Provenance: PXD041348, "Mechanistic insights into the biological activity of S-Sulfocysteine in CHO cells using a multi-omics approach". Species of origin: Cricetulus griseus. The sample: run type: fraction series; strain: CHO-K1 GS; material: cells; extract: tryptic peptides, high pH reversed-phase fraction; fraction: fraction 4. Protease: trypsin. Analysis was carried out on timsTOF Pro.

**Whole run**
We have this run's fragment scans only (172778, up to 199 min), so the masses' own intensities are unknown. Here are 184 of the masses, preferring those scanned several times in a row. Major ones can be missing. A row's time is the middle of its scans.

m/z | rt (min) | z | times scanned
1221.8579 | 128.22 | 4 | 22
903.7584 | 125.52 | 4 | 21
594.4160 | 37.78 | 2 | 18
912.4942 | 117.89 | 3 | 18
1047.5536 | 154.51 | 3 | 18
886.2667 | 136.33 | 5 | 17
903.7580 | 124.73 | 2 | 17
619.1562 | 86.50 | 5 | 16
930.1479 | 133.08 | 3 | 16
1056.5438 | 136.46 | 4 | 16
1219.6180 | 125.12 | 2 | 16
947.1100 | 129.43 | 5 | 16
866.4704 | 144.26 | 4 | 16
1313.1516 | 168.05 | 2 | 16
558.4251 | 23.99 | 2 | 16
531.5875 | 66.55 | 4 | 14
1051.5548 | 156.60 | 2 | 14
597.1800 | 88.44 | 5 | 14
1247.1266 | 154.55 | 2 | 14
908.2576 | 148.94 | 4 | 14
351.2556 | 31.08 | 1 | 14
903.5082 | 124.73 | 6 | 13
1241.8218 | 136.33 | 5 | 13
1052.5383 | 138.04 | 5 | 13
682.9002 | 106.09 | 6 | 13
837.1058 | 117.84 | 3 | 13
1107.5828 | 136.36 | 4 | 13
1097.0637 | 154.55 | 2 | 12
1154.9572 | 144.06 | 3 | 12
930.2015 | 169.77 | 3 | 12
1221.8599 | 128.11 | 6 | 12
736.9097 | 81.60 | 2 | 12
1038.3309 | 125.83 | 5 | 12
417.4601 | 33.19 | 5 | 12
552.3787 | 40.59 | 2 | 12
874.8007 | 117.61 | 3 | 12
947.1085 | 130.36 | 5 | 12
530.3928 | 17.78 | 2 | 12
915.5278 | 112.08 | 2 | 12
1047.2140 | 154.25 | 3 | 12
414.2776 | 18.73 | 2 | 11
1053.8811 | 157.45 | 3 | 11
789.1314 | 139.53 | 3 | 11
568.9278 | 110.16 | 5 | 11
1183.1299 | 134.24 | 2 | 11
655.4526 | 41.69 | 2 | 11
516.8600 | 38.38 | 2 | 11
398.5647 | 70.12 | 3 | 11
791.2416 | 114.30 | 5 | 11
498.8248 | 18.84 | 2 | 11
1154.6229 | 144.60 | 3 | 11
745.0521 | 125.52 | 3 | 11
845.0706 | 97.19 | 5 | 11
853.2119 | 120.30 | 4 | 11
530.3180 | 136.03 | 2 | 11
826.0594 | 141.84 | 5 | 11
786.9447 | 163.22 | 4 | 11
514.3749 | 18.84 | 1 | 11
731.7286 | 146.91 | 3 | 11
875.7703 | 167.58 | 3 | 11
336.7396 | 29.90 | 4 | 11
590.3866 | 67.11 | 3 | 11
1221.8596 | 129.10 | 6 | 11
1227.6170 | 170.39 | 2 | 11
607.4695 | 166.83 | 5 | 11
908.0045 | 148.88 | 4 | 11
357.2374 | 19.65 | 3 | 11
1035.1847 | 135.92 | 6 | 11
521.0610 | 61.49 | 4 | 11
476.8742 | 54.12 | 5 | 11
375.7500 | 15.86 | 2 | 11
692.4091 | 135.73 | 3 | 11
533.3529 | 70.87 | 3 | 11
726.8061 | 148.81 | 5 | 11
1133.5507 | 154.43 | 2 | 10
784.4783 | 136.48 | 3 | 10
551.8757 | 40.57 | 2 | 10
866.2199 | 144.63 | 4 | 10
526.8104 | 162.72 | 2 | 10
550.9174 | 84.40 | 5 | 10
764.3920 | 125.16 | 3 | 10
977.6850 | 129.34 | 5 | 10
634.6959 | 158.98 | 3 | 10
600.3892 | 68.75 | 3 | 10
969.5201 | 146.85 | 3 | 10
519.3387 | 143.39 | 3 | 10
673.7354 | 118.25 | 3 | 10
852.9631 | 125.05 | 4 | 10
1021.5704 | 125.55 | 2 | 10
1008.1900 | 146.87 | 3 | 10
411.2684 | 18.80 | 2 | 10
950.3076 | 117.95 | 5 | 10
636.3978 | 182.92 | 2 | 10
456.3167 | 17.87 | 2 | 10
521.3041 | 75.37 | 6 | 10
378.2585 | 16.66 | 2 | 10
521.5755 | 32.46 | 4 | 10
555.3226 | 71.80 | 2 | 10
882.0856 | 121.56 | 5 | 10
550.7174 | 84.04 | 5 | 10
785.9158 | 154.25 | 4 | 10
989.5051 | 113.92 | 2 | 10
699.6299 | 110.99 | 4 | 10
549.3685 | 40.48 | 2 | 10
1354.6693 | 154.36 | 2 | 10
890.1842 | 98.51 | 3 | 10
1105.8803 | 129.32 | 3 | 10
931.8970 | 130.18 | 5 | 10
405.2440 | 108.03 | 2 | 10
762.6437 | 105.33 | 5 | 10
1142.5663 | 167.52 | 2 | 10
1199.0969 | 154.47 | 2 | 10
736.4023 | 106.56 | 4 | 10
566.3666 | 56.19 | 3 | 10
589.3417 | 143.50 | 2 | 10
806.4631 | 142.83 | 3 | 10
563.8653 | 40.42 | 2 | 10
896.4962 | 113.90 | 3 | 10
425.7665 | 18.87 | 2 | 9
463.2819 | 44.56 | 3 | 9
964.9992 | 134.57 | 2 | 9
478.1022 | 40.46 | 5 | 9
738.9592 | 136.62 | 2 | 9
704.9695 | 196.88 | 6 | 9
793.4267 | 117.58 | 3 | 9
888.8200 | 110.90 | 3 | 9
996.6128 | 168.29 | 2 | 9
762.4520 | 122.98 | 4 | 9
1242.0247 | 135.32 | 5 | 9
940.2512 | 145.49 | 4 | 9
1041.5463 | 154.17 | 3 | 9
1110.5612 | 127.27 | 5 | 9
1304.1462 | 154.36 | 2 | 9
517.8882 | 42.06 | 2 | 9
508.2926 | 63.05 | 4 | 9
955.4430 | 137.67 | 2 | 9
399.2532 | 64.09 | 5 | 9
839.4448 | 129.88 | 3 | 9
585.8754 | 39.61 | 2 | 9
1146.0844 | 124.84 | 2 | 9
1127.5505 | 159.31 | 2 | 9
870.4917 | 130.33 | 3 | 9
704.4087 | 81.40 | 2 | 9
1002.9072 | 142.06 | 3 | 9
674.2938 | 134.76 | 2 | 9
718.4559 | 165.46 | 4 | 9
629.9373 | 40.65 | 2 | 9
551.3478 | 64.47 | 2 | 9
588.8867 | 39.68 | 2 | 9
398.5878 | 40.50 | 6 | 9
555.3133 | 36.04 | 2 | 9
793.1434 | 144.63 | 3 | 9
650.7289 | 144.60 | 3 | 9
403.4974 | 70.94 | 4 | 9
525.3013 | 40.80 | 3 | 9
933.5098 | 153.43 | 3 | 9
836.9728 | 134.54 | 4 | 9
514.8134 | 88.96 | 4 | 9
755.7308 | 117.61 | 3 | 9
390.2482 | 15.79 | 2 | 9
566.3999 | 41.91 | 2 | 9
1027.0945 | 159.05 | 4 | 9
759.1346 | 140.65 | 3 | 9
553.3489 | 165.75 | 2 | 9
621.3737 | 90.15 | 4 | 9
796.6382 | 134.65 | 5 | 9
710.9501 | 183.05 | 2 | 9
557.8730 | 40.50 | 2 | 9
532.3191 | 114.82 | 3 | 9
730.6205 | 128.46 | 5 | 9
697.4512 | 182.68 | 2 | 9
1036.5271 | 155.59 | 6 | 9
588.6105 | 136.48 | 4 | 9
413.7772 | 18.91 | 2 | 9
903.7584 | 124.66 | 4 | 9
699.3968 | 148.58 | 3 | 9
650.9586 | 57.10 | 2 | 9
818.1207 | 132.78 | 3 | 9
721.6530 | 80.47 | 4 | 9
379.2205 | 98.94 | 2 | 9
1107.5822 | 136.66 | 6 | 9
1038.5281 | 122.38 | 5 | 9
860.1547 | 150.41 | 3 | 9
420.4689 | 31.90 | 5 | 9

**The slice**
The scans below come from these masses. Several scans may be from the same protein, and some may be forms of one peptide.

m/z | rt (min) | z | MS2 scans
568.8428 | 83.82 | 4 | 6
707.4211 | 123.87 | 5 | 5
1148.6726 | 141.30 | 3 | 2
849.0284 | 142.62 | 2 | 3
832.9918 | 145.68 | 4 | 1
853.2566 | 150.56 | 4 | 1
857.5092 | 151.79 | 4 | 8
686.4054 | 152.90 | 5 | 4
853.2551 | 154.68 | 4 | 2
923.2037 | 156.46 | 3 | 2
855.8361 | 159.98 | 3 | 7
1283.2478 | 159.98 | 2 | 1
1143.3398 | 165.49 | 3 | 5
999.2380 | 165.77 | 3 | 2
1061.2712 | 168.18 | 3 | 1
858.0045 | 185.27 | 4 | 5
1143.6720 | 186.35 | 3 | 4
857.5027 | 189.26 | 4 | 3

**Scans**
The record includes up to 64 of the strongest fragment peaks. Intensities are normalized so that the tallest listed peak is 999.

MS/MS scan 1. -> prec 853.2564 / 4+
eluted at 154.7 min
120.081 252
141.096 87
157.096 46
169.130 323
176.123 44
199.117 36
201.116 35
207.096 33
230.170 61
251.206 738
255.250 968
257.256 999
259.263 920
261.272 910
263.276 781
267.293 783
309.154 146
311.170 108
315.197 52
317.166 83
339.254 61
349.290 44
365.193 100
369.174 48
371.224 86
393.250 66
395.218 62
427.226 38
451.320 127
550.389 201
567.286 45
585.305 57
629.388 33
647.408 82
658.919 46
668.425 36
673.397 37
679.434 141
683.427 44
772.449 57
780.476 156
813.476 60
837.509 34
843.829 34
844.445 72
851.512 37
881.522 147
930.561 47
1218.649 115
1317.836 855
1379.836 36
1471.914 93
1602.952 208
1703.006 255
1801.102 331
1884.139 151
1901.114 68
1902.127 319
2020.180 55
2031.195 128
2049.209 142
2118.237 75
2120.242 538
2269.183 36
Peak annotations:
451.320 → y1
550.389 → y2
679.434 → y3
780.476 → y4
881.522 → y5
772.449 → b5
1317.836 → b7
1471.914 → b9
1602.952 → b10
851.512 → b11++
1801.102 → b12
1902.127 → b13
2049.209 → b14
2120.242 → b15
1884.139 → b13-H2O
2031.195 → b14-H2O
311.170 → int. PVN
369.174 → int. ET[Dehydrated]GV
585.305 → int. PGMVVT
120.081 → Imm-F
Likeliest peptide: [TMTpro]-VET[Dehydrated]GVLK[TMTpro]PGMVVTFAPVNVTTEVK[TMTpro], probability 0.65; or [TMTpro]-VE[Dehydrated]TGVLK[TMTpro]PGMVVTFAPVNVTTEVK[TMTpro], probability 0.25
The peaks do not settle the modification site.

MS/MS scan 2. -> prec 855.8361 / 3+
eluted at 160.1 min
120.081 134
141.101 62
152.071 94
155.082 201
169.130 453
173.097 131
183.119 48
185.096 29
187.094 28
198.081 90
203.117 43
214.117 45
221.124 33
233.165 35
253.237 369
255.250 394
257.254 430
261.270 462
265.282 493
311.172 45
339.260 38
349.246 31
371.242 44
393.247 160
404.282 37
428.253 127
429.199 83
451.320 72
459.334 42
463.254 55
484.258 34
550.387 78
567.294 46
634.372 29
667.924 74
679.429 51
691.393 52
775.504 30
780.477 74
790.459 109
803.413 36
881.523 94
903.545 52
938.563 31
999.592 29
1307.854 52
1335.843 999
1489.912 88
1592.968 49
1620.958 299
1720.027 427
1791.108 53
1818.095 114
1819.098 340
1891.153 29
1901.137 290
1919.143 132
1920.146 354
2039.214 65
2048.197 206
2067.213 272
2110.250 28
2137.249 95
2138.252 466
Peak annotations:
428.253 → y4
404.282 → b1
634.372 → b3
691.393 → b4
790.459 → b5
903.545 → b6
1335.843 → b7
1489.912 → b9
1620.958 → b10
1720.027 → b11
1819.098 → b12
1920.146 → b13
2067.213 → b14
2138.252 → b15
214.117 → y2-H2O
1307.854 → a7
1592.968 → a10
1791.108 → a12
2039.214 → a14
2110.250 → a15
311.172 → int. PVN
484.258 → int. PGMVV
120.081 → Imm-F
Likeliest peptide: [TMTpro]-VETGVLK[TMTpro]PGMVVTFAPVNV, probability 0.99

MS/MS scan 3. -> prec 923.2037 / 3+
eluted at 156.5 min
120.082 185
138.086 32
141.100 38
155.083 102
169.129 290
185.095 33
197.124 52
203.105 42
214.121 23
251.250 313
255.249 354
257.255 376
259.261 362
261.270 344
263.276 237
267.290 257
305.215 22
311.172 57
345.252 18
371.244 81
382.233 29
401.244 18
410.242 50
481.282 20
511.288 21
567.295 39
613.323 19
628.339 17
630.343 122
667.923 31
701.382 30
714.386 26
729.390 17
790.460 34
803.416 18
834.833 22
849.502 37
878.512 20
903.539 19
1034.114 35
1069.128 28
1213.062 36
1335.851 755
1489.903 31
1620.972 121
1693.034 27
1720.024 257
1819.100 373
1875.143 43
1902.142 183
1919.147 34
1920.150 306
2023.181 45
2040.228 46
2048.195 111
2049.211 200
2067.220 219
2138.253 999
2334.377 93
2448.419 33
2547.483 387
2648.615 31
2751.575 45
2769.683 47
Compared with scan 2, this peptide measures about 202.10 Da heavier. Recurring here: that scan's b6, b7, b10, b11, b12, b13, b14 and b15. Moved by the same mass: scan 2's y4 to 630.343 (y6 here).
Peak annotations:
630.343 → y6
701.382 → y7
790.460 → b5
903.539 → b6
1335.851 → b7
1620.972 → b10
1720.024 → b11
1819.100 → b12
1920.150 → b13
2067.220 → b14
1034.114 → b14++
2138.253 → b15
2334.377 → b17
2448.419 → b18
2547.483 → b19
203.105 → y2-H2O
613.323 → y6-NH3
1902.142 → b13-H2O
2049.211 → b14-H2O
155.083 → int. PG
311.172 → int. PVN
410.242 → int. PVNV
511.288 → int. PVNVT
120.082 → Imm-F
305.215 → cleaved tag
Likeliest peptide: [TMTpro]-VETGVLK[TMTpro]PGMVVTFAPVNVTT, probability 0.99

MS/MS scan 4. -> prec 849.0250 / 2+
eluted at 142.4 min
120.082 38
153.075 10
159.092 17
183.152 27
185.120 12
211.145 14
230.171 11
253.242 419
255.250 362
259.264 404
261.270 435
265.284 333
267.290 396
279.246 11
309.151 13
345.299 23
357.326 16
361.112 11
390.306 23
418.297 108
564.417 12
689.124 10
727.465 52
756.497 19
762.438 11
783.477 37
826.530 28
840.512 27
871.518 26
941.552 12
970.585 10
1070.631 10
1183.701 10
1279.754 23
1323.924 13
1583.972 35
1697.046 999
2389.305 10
Peak annotations:
727.465 → y3
826.530 → y4
941.552 → y5
1279.754 → y8
418.297 → b1
756.497 → b4
871.518 → b5
970.585 → b6
783.477 → b8++
390.306 → a1
840.512 → prec-NH3++
1697.046 → prec
Likeliest peptide: [TMTpro]-LPLQDVYK[TMTpro]I, probability 0.85

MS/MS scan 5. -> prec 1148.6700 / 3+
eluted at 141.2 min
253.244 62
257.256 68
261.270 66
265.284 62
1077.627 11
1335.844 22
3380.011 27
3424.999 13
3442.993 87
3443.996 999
Peak annotations:
1335.844 → b7
1077.627 → b15++
3443.996 → prec
Likeliest peptide: [TMTpro]-VETGVLK[TMTpro]PGM[Oxidation]VVTFAPVNVTTEVK[TMTpro], probability 0.60

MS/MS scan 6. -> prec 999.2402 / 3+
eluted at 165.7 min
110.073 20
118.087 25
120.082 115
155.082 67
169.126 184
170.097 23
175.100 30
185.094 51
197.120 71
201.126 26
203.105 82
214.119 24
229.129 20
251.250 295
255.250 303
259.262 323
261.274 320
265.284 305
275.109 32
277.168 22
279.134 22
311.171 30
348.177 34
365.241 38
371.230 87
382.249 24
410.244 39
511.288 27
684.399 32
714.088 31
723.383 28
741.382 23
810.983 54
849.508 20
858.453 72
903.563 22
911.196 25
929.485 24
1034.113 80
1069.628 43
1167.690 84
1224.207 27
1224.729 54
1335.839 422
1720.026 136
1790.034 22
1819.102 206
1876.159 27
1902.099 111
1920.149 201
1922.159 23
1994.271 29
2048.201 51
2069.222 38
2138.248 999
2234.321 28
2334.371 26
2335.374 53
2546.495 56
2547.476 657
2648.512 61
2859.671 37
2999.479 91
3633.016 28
Against scan 3, this peptide measures about 228.11 Da heavier. Shared peaks include scan 3's b7, b11, b12, b13, b14++, b15, b17 and b19. Shifted by that mass: scan 3's y6 to 858.453 (y8 here), y7 to 929.485 (y9 here).
Peak annotations:
118.087 → y1
348.177 → y3
858.453 → y8
929.485 → y9
1335.839 → b7
810.983 → b10++
1720.026 → b11
1819.102 → b12
1920.149 → b13
1034.113 → b14++
2138.248 → b15
1069.628 → b15++
2334.371 → b17
1167.690 → b17++
1224.729 → b18++
2547.476 → b19
2648.512 → b20
155.082 → int. PG
214.119 → int. VN
311.171 → int. PVN
371.230 → int. TGVL
511.288 → int. PVNVT
120.082 → Imm-F
2335.374 → b17 M+1
Likeliest peptide: [TMTpro]-VETGVLK[TMTpro]PGMVVTFAPVNVTTEV, probability 0.99

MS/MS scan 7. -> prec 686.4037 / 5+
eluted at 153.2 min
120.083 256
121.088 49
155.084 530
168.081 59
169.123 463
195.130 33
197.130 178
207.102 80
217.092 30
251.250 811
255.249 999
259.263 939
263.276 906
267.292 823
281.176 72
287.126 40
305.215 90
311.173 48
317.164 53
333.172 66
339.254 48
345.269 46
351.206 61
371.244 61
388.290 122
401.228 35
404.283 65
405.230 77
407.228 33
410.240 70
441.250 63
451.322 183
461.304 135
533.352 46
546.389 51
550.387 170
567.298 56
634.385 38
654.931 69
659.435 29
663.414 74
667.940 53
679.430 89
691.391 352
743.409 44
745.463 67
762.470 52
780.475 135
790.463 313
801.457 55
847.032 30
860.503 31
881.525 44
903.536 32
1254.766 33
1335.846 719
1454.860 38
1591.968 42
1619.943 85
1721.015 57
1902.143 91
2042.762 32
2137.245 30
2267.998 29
Against scan 3, this peptide measures about 660.39 Da heavier. The peaks in common include that scan's b5, b6 and b7.
Peak annotations:
451.322 → y1
550.387 → y2
679.430 → y3
780.475 → y4
881.525 → y5
404.283 → b1
691.391 → b4
790.463 → b5
903.536 → b6
1335.846 → b7
745.463 → b9++
533.352 → y2-NH3
762.470 → y4-H2O
1902.143 → b13-H2O
311.173 → int. PVN
410.240 → int. PVNV
120.083 → Imm-F
305.215 → cleaved tag
121.088 → Imm-F M+1
Likeliest peptide: [TMTpro]-VETGVLK[TMTpro]PGMVVTFAPVNVTTEVK[TMTpro], probability 0.99

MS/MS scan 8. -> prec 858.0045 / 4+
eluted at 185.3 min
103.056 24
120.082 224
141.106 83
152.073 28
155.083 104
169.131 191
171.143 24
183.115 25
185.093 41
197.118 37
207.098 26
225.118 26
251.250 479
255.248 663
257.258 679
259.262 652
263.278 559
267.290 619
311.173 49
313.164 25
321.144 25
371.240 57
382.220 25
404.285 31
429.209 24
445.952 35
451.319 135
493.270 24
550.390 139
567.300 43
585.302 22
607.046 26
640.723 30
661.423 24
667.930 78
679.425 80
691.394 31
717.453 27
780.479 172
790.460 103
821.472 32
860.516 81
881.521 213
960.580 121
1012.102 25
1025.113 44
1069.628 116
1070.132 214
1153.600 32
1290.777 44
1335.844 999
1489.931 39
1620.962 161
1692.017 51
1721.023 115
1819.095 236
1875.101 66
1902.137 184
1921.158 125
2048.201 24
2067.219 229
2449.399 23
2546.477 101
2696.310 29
Peak annotations:
451.319 → y1
550.390 → y2
679.425 → y3
780.479 → y4
881.521 → y5
1290.777 → y9
404.285 → b1
691.394 → b4
790.460 → b5
1335.844 → b7
1489.931 → b9
1620.962 → b10
860.516 → b11++
1819.095 → b12
960.580 → b13++
2067.219 → b14
1069.628 → b15++
661.423 → y3-H2O
1902.137 → b13-H2O
1025.113 → b14-H2O++
311.173 → int. PVN
585.302 → int. PGMVVT
120.082 → Imm-F
1070.132 → b15++ M+1
Likeliest peptide: [TMTpro]-VETGVLK[TMTpro]PGMVVTFAPVNVTTEVK[TMTpro] isolated at M+1, probability 0.80; or [TMTpro]-VETGVLK[TMTpro]PGMVVTFAPVN[Deamidated]VTTEVK[TMTpro], probability 0.10
The 1 Da shift has two readings: isotope or deamidation.

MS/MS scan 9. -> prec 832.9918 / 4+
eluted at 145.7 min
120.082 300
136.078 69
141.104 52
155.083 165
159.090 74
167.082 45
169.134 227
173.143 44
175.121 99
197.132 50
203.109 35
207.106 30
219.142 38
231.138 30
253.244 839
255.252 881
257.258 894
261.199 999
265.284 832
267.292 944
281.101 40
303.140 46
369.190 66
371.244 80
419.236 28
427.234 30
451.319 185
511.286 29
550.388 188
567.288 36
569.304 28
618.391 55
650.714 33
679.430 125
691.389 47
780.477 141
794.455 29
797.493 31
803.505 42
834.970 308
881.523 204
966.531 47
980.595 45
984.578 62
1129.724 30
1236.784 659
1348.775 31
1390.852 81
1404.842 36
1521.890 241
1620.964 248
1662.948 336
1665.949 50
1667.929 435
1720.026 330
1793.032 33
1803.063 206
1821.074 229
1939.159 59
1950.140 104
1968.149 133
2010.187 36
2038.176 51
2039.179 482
Compared with scan 7, this peptide measures about 99.04 Da lighter. The peaks in common include that scan's y1, y2, y3, y4 and y5. Moved by the same mass: that scan's b7 to 1236.784 (b6 here).
Peak annotations:
451.319 → y1
550.388 → y2
679.430 → y3
780.477 → y4
881.523 → y5
980.595 → y6
691.389 → b4
1236.784 → b6
1390.852 → b8
1521.890 → b9
1620.964 → b10
1720.026 → b11
1821.074 → b12
1968.149 → b13
984.578 → b13++
2039.179 → b14
1803.063 → b12-H2O
1950.140 → b13-H2O
511.286 → int. PVNVT
120.082 → Imm-F
Likeliest peptide: [TMTpro]-ETGVLK[TMTpro]PGMVVTFAPVNVTTEVK[TMTpro], probability 0.99

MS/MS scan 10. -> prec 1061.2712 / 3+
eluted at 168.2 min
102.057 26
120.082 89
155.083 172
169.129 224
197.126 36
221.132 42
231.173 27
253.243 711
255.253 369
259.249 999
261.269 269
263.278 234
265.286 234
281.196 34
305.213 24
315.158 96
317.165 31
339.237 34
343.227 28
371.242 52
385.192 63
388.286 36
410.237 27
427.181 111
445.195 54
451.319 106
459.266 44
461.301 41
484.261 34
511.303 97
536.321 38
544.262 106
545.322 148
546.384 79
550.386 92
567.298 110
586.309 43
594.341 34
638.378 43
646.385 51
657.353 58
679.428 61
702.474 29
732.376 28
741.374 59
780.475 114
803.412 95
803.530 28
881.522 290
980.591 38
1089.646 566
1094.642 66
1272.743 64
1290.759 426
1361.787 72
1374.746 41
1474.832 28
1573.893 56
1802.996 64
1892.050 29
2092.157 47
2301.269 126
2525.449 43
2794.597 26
Peak annotations:
451.319 → y1
550.386 → y2
679.428 → y3
780.475 → y4
881.522 → y5
980.591 → y6
1094.642 → y7
1290.759 → y9
1361.787 → y10
1374.746 → b10
1892.050 → b15
2301.269 → b19
1272.743 → y9-H2O
1802.996 → b14-H2O
410.237 → int. PVNV
120.082 → Imm-F
305.213 → cleaved tag
Likeliest peptide: [TMTpro]-VETGVLK[Acetyl]PGM[Oxidation]VVTFAPVNVTTEVK[TMTpro], probability 0.35

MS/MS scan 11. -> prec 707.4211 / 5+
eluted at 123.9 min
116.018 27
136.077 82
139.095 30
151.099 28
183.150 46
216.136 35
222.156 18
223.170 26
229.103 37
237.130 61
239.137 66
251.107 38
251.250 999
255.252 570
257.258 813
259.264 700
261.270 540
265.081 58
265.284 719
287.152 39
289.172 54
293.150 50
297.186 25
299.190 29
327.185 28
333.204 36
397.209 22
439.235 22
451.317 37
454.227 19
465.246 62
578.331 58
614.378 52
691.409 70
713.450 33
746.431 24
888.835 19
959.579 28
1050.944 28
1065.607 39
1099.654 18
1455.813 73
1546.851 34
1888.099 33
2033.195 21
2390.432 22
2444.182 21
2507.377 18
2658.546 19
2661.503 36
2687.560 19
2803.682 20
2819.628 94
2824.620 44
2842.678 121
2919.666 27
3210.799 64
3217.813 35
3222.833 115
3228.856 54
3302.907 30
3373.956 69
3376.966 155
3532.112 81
Peak annotations:
451.317 → y1
614.378 → y2
713.450 → y3
2842.678 → y19
465.246 → b1
578.331 → b2
691.409 → b3
1455.813 → b10
1888.099 → b11
2919.666 → b20
2824.620 → y19-H2O
2687.560 → b18-H2O
136.077 → Imm-Y
Likeliest peptide: [TMTpro]-C[Carbamidomethyl]ILPPTRPTDK[TMTpro]PLRLPLQDVYK[TMTpro], probability 0.90

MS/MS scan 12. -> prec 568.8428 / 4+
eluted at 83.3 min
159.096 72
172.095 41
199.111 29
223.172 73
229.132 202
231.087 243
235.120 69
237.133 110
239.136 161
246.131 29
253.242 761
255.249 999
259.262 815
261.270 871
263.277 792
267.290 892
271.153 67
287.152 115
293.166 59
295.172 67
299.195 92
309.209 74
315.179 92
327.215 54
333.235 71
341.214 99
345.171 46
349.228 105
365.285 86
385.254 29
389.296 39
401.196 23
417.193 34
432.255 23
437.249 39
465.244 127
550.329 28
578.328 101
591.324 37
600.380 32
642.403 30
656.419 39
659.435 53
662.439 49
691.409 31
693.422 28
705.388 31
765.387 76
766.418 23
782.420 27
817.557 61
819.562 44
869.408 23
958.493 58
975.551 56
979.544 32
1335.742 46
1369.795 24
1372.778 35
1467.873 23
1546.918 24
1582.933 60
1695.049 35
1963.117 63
Against scan 11, the neutral mass is about 1260.73 Da lighter. The peaks in common include scan 11's b1, b2 and b3.
Peak annotations:
385.254 → y3
817.557 → y4
465.244 → b1
578.328 → b2
691.409 → b3
1467.873 → y10-NH3
437.249 → a1
550.329 → a2
Likeliest peptide: [TMTpro]-C[Carbamidomethyl]ILPPTRPTDK[TMTpro]PLR, probability 0.60

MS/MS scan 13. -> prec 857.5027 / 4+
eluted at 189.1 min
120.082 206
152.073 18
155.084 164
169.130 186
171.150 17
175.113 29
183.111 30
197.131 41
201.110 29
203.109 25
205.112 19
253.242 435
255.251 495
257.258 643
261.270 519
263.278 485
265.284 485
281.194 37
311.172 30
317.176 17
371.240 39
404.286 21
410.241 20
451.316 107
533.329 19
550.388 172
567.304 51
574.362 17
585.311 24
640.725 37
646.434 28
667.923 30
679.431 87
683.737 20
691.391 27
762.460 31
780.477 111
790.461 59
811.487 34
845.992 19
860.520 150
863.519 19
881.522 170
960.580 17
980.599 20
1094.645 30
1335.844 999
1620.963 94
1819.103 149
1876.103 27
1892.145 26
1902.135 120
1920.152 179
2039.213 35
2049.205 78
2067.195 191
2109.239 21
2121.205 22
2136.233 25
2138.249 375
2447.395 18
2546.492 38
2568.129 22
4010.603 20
Peak annotations:
451.316 → y1
550.388 → y2
679.431 → y3
780.477 → y4
881.522 → y5
980.599 → y6
404.286 → b1
533.329 → b2
691.391 → b4
790.461 → b5
1335.844 → b7
1620.963 → b10
860.520 → b11++
1819.103 → b12
1920.152 → b13
960.580 → b13++
2067.195 → b14
2138.249 → b15
2447.395 → b18
2546.492 → b19
762.460 → y4-H2O
863.519 → y5-H2O
1902.135 → b13-H2O
2049.205 → b14-H2O
2121.205 → b15-NH3
1892.145 → a13
2039.213 → a14
120.082 → Imm-F
Likeliest peptide: [TMTpro]-VETGVLK[TMTpro]PGMVVTFAP[Oxidation]VN[Ammonia-loss]VTTEVK[TMTpro], probability 0.40

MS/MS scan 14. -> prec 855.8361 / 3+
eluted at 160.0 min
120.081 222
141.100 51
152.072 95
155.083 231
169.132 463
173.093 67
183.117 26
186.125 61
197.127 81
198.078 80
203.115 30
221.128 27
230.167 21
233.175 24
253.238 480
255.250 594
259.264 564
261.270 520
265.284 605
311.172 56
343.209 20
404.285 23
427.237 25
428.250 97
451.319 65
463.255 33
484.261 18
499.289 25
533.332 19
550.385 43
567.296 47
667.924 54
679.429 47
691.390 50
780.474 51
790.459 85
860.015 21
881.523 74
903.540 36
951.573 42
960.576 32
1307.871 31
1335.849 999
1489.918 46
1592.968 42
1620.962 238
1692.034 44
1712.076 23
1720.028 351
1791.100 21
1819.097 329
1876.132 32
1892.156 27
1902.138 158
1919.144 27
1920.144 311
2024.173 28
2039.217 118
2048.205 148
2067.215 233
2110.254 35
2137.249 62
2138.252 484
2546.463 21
Same precursor as scan 2 and at about the same time. The peaks in common include scan 2's b9, b10, b11, b12, b13, b14, b15 and y4.
Peak annotations:
428.250 → y4
499.289 → y5
404.285 → b1
691.390 → b4
790.459 → b5
903.540 → b6
1335.849 → b7
1489.918 → b9
1620.962 → b10
1720.028 → b11
1819.097 → b12
1920.144 → b13
960.576 → b13++
2067.215 → b14
2138.252 → b15
1902.138 → b13-H2O
951.573 → b13-H2O++
1592.968 → a10
1692.034 → a11
1791.100 → a12
1892.156 → a13
2039.217 → a14
2110.254 → a15
155.083 → int. PG
169.132 → int. PV-CO
197.127 → int. PV
311.172 → int. PVN
484.261 → int. PGMVV
120.081 → Imm-F
Likeliest peptide: [TMTpro]-VETGVLK[TMTpro]PGMVVTFAPVNV, probability 0.99

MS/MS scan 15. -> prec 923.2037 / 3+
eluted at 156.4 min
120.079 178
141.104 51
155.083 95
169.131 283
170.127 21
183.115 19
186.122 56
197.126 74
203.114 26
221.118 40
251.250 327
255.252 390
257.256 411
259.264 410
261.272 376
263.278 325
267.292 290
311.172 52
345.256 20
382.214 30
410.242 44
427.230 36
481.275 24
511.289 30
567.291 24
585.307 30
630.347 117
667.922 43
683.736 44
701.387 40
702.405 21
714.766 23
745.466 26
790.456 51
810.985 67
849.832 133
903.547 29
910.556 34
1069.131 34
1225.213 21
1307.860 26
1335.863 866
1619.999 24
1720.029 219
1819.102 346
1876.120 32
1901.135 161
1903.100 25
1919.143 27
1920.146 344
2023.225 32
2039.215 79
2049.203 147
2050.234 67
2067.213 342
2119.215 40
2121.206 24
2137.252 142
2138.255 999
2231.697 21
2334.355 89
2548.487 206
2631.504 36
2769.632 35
Same precursor as scan 3 and at about the same time. Shared peaks include that scan's b11, b12, b13, b14, b15, b17, y6 and y7.
Peak annotations:
630.347 → y6
701.387 → y7
790.456 → b5
903.547 → b6
1335.863 → b7
745.466 → b9++
810.985 → b10++
1720.029 → b11
1819.102 → b12
1920.146 → b13
2067.213 → b14
2138.255 → b15
2334.355 → b17
1903.100 → b13-NH3
2049.203 → b14-H2O
2121.206 → b15-NH3
2631.504 → b20-NH3
1307.860 → a7
2039.215 → a14
155.083 → int. PG
311.172 → int. PVN
410.242 → int. PVNV
511.289 → int. PVNVT
585.307 → int. PGMVVT
120.079 → Imm-F
Likeliest peptide: [TMTpro]-VETGVLK[TMTpro]PGMVVTFAPVNVTT, probability 0.99

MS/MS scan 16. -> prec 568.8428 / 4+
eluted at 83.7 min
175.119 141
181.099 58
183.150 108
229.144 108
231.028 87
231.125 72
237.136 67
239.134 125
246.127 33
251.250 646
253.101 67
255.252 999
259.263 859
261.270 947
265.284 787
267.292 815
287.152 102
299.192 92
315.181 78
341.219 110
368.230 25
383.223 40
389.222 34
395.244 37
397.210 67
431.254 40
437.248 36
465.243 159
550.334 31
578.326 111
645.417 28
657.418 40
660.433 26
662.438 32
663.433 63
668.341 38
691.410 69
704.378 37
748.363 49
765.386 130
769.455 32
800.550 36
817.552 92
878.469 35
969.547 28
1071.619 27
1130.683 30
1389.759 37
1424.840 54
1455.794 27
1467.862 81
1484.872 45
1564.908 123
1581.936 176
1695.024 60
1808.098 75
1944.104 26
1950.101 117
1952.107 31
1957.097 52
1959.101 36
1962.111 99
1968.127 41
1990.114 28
Compared with scan 11, this peptide measures about 1260.73 Da lighter. The peaks in common include that scan's b1, b2, b3 and b10. Shifted by that mass: scan 11's y19 to 1581.936 (y11 here).
Peak annotations:
175.119 → y1
817.552 → y4
1130.683 → y7
1484.872 → y10
1581.936 → y11
1695.024 → y12
1808.098 → y13
465.243 → b1
578.326 → b2
691.410 → b3
1455.794 → b10
368.230 → y3-NH3
1467.862 → y10-NH3
1564.908 → y11-NH3
1968.127 → b12-NH3
437.248 → a1
550.334 → a2
Likeliest peptide: [TMTpro]-C[Carbamidomethyl]ILPPTRPTDK[TMTpro]PLR, probability 0.99

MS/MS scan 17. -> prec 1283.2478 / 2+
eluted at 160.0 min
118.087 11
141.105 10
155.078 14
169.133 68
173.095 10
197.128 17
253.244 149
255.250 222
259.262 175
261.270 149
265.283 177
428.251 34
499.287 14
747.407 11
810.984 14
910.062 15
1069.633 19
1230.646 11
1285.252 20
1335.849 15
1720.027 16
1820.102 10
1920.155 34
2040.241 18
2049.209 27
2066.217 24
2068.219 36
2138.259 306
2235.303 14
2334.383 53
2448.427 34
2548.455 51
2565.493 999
The same neutral mass as scan 2, at another charge and at about the same time. Shared peaks include scan 2's b7, b11, b13, b15 and y4.
Peak annotations:
118.087 → y1
428.251 → y4
499.287 → y5
747.407 → y7
1230.646 → y12
1335.849 → b7
810.984 → b10++
1720.027 → b11
910.062 → b12++
1920.155 → b13
2138.259 → b15
1069.633 → b15++
2235.303 → b16
2334.383 → b17
2448.427 → b18
2049.209 → b14-H2O
2565.493 → prec
Likeliest peptide: [TMTpro]-VETGVLK[TMTpro]PGMVVTFAPVNV, probability 0.99

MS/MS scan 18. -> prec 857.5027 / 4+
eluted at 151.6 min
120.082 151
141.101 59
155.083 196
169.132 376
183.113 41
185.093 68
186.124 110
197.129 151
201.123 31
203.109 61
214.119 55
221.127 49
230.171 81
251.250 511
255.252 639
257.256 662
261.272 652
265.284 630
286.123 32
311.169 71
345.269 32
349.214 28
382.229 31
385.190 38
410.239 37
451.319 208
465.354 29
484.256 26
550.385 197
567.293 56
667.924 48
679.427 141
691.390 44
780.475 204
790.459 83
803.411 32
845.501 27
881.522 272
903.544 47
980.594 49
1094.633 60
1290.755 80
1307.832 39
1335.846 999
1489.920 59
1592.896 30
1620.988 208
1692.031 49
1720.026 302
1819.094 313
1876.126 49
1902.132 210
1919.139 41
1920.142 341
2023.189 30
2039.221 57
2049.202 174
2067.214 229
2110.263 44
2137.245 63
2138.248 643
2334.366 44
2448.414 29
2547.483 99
Peak annotations: -
Likeliest peptide: unknown

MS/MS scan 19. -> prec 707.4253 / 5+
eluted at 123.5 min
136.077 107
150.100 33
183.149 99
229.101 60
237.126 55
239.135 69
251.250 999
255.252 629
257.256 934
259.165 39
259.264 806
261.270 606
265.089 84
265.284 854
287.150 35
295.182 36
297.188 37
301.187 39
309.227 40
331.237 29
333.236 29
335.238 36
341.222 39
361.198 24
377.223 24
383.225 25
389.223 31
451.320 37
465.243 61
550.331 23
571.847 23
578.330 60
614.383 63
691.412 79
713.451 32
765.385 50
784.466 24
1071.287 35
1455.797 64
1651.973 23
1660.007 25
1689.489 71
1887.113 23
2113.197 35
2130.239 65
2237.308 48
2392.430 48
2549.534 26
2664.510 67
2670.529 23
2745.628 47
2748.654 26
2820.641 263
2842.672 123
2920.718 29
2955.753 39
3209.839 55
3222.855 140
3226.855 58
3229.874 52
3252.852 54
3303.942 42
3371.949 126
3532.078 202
Same precursor as scan 11 and at about the same time. Recurring here: that scan's b1, b2, b3, b10, y1, y2, y3 and y19.
Peak annotations:
451.320 → y1
614.383 → y2
713.451 → y3
2745.628 → y18
2842.672 → y19
2955.753 → y20
465.243 → b1
578.330 → b2
691.412 → b3
1455.797 → b10
2820.641 → b19
2237.308 → b14-NH3
550.331 → a2
136.077 → Imm-Y
Likeliest peptide: [TMTpro]-C[Carbamidomethyl]ILPPTRPTDK[TMTpro]PLRLPLQDVYK[TMTpro], probability 0.90

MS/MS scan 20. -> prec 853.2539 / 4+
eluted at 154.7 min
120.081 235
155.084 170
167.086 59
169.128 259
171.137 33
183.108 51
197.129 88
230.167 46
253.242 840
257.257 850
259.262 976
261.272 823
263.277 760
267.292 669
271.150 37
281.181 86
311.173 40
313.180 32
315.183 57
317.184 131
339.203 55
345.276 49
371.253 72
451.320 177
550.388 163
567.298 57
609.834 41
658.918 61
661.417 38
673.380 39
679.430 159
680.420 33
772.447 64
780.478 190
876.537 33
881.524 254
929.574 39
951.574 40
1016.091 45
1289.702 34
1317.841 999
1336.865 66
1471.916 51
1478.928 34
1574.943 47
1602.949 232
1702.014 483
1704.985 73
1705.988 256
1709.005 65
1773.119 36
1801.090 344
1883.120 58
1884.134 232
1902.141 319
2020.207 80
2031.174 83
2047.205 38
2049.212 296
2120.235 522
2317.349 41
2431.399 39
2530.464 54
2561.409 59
Relative to scan 7, this peptide measures about 18.00 Da lighter. Recurring here: that scan's y1, y2, y3, y4 and y5. Shifted by that mass: that scan's b4 to 673.380, b7 to 1317.841.
Peak annotations:
451.320 → y1
550.388 → y2
679.430 → y3
780.478 → y4
881.524 → y5
673.380 → b4
772.447 → b5
1317.841 → b7
1471.916 → b9
1602.949 → b10
1702.014 → b11
1801.090 → b12
1902.141 → b13
951.574 → b13++
2049.212 → b14
2120.235 → b15
661.417 → y3-H2O
1884.134 → b13-H2O
2031.174 → b14-H2O
1016.091 → b14-H2O++
197.129 → int. PV
311.173 → int. PVN
120.081 → Imm-F
Likeliest peptide: [TMTpro]-VET[Dehydrated]GVLK[TMTpro]PGMVVTFAPVNVTTEVK[TMTpro], probability 0.65; or [TMTpro]-VE[Dehydrated]TGVLK[TMTpro]PGMVVTFAPVNVTTEVK[TMTpro], probability 0.25
The peaks do not settle the modification site.

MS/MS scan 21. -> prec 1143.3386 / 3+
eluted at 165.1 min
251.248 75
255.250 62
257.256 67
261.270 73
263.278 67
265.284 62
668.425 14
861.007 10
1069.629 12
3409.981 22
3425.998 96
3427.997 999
Peak annotations:
668.425 → b7++
1069.629 → b15++
3427.997 → prec
Likeliest peptide: [TMTpro]-VETGVLK[TMTpro]PGMVVTFAPVNVTTEVK[TMTpro], probability 0.60

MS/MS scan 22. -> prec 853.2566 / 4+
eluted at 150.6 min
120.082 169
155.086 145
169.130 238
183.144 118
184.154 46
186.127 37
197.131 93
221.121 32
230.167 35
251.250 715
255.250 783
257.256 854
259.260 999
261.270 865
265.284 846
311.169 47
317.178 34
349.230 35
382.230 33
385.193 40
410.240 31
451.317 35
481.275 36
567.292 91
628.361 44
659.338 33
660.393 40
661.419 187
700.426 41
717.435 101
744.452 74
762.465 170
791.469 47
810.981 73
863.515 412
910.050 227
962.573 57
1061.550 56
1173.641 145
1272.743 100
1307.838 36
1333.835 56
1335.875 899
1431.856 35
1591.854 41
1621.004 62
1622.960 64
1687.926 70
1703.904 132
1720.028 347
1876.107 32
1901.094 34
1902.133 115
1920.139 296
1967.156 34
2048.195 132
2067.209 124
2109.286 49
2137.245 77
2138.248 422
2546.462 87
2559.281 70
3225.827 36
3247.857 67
Relative to scan 6, this peptide measures about 414.30 Da heavier. Shared peaks include that scan's b10++, b11, b13 and b15. Moved by the same mass: scan 6's y3 to 762.465 (y4 here), y8 to 1272.743 (y9 here).
Peak annotations:
451.317 → y1
661.419 → y3
762.465 → y4
863.515 → y5
962.573 → y6
1272.743 → y9
810.981 → b10++
1720.028 → b11
910.050 → b12++
1920.139 → b13
2067.209 → b14
2138.248 → b15
744.452 → y4-H2O
628.361 → y9-NH3++
1902.133 → b13-H2O
311.169 → int. PVN
410.240 → int. PVNV
120.082 → Imm-F
Likeliest peptide: [TMTpro]-VETGVLK[TMTpro]PGMVVTFAPVNVTTE[Dehydrated]VK[TMTpro], probability 0.60; or [TMTpro]-VETGVLK[TMTpro]PGMVVTFAPVNVTT[Dehydrated]EVK[TMTpro], probability 0.30
The peaks do not settle the modification site.

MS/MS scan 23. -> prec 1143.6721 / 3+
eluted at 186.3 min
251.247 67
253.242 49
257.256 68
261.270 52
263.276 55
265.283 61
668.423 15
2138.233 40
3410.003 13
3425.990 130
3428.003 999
Peak annotations:
668.423 → b7++
2138.233 → b15
3428.003 → prec
Likeliest peptide: [TMTpro]-VETGVLK[TMTpro]PGMVVTFAPVNVTTEVK[TMTpro] isolated at M+1, probability 0.45

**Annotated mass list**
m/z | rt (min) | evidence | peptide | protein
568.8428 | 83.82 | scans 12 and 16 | [TMTpro]-C[Carbamidomethyl]ILPPTRPTDK[TMTpro]PLR | EEF1A1
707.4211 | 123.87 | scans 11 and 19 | [TMTpro]-C[Carbamidomethyl]ILPPTRPTDK[TMTpro]PLRLPLQDVYK[TMTpro] | EEF1A1
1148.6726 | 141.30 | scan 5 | [TMTpro]-VETGVLK[TMTpro]PGM[Oxidation]VVTFAPVNVTTEVK[TMTpro] (uncertain) | EEF1A1, if the peptide is right
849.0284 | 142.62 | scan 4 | [TMTpro]-LPLQDVYK[TMTpro]I | EEF1A1
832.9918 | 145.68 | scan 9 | [TMTpro]-ETGVLK[TMTpro]PGMVVTFAPVNVTTEVK[TMTpro] | EEF1A1
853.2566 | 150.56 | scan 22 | [TMTpro]-VETGVLK[TMTpro]PGMVVTFAPVNVTTE[Dehydrated]VK[TMTpro] (site uncertain) | EEF1A1
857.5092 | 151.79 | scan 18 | unknown | -
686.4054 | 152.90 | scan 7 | [TMTpro]-VETGVLK[TMTpro]PGMVVTFAPVNVTTEVK[TMTpro] | EEF1A1
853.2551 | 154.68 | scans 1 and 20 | [TMTpro]-VET[Dehydrated]GVLK[TMTpro]PGMVVTFAPVNVTTEVK[TMTpro] (site uncertain) | EEF1A1
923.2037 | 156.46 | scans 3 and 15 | [TMTpro]-VETGVLK[TMTpro]PGMVVTFAPVNVTT | EEF1A1
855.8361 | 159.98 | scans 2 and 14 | [TMTpro]-VETGVLK[TMTpro]PGMVVTFAPVNV | EEF1A1
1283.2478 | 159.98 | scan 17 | [TMTpro]-VETGVLK[TMTpro]PGMVVTFAPVNV | EEF1A1
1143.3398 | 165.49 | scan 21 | [TMTpro]-VETGVLK[TMTpro]PGMVVTFAPVNVTTEVK[TMTpro] (uncertain) | EEF1A1, if the peptide is right
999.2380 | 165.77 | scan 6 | [TMTpro]-VETGVLK[TMTpro]PGMVVTFAPVNVTTEV | EEF1A1
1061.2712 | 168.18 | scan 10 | [TMTpro]-VETGVLK[Acetyl]PGM[Oxidation]VVTFAPVNVTTEVK[TMTpro] (only a guess) | EEF1A1, if the peptide is right
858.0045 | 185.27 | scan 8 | [TMTpro]-VETGVLK[TMTpro]PGMVVTFAPVNVTTEVK[TMTpro] isolated at M+1 (uncertain) | EEF1A1
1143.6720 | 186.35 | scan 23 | [TMTpro]-VETGVLK[TMTpro]PGMVVTFAPVNVTTEVK[TMTpro] isolated at M+1 (only a guess) | EEF1A1, if the peptide is right
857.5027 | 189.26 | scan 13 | [TMTpro]-VETGVLK[TMTpro]PGMVVTFAP[Oxidation]VN[Ammonia-loss]VTTEVK[TMTpro] (only a guess) | EEF1A1, if the peptide is right

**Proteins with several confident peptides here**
- Scans 1, 2, 3, 4, 6, 7, 8, 9, 11, 14, 15, 16, 17, 19, 20 and 22: 8 peptides of Elongation factor 1-alpha 1 (EEF1A1, P62629). These scans cover residues 234-256 and 267-290 of its 462 residues. Scans 5, 10, 12, 13, 21 and 23 may belong here too.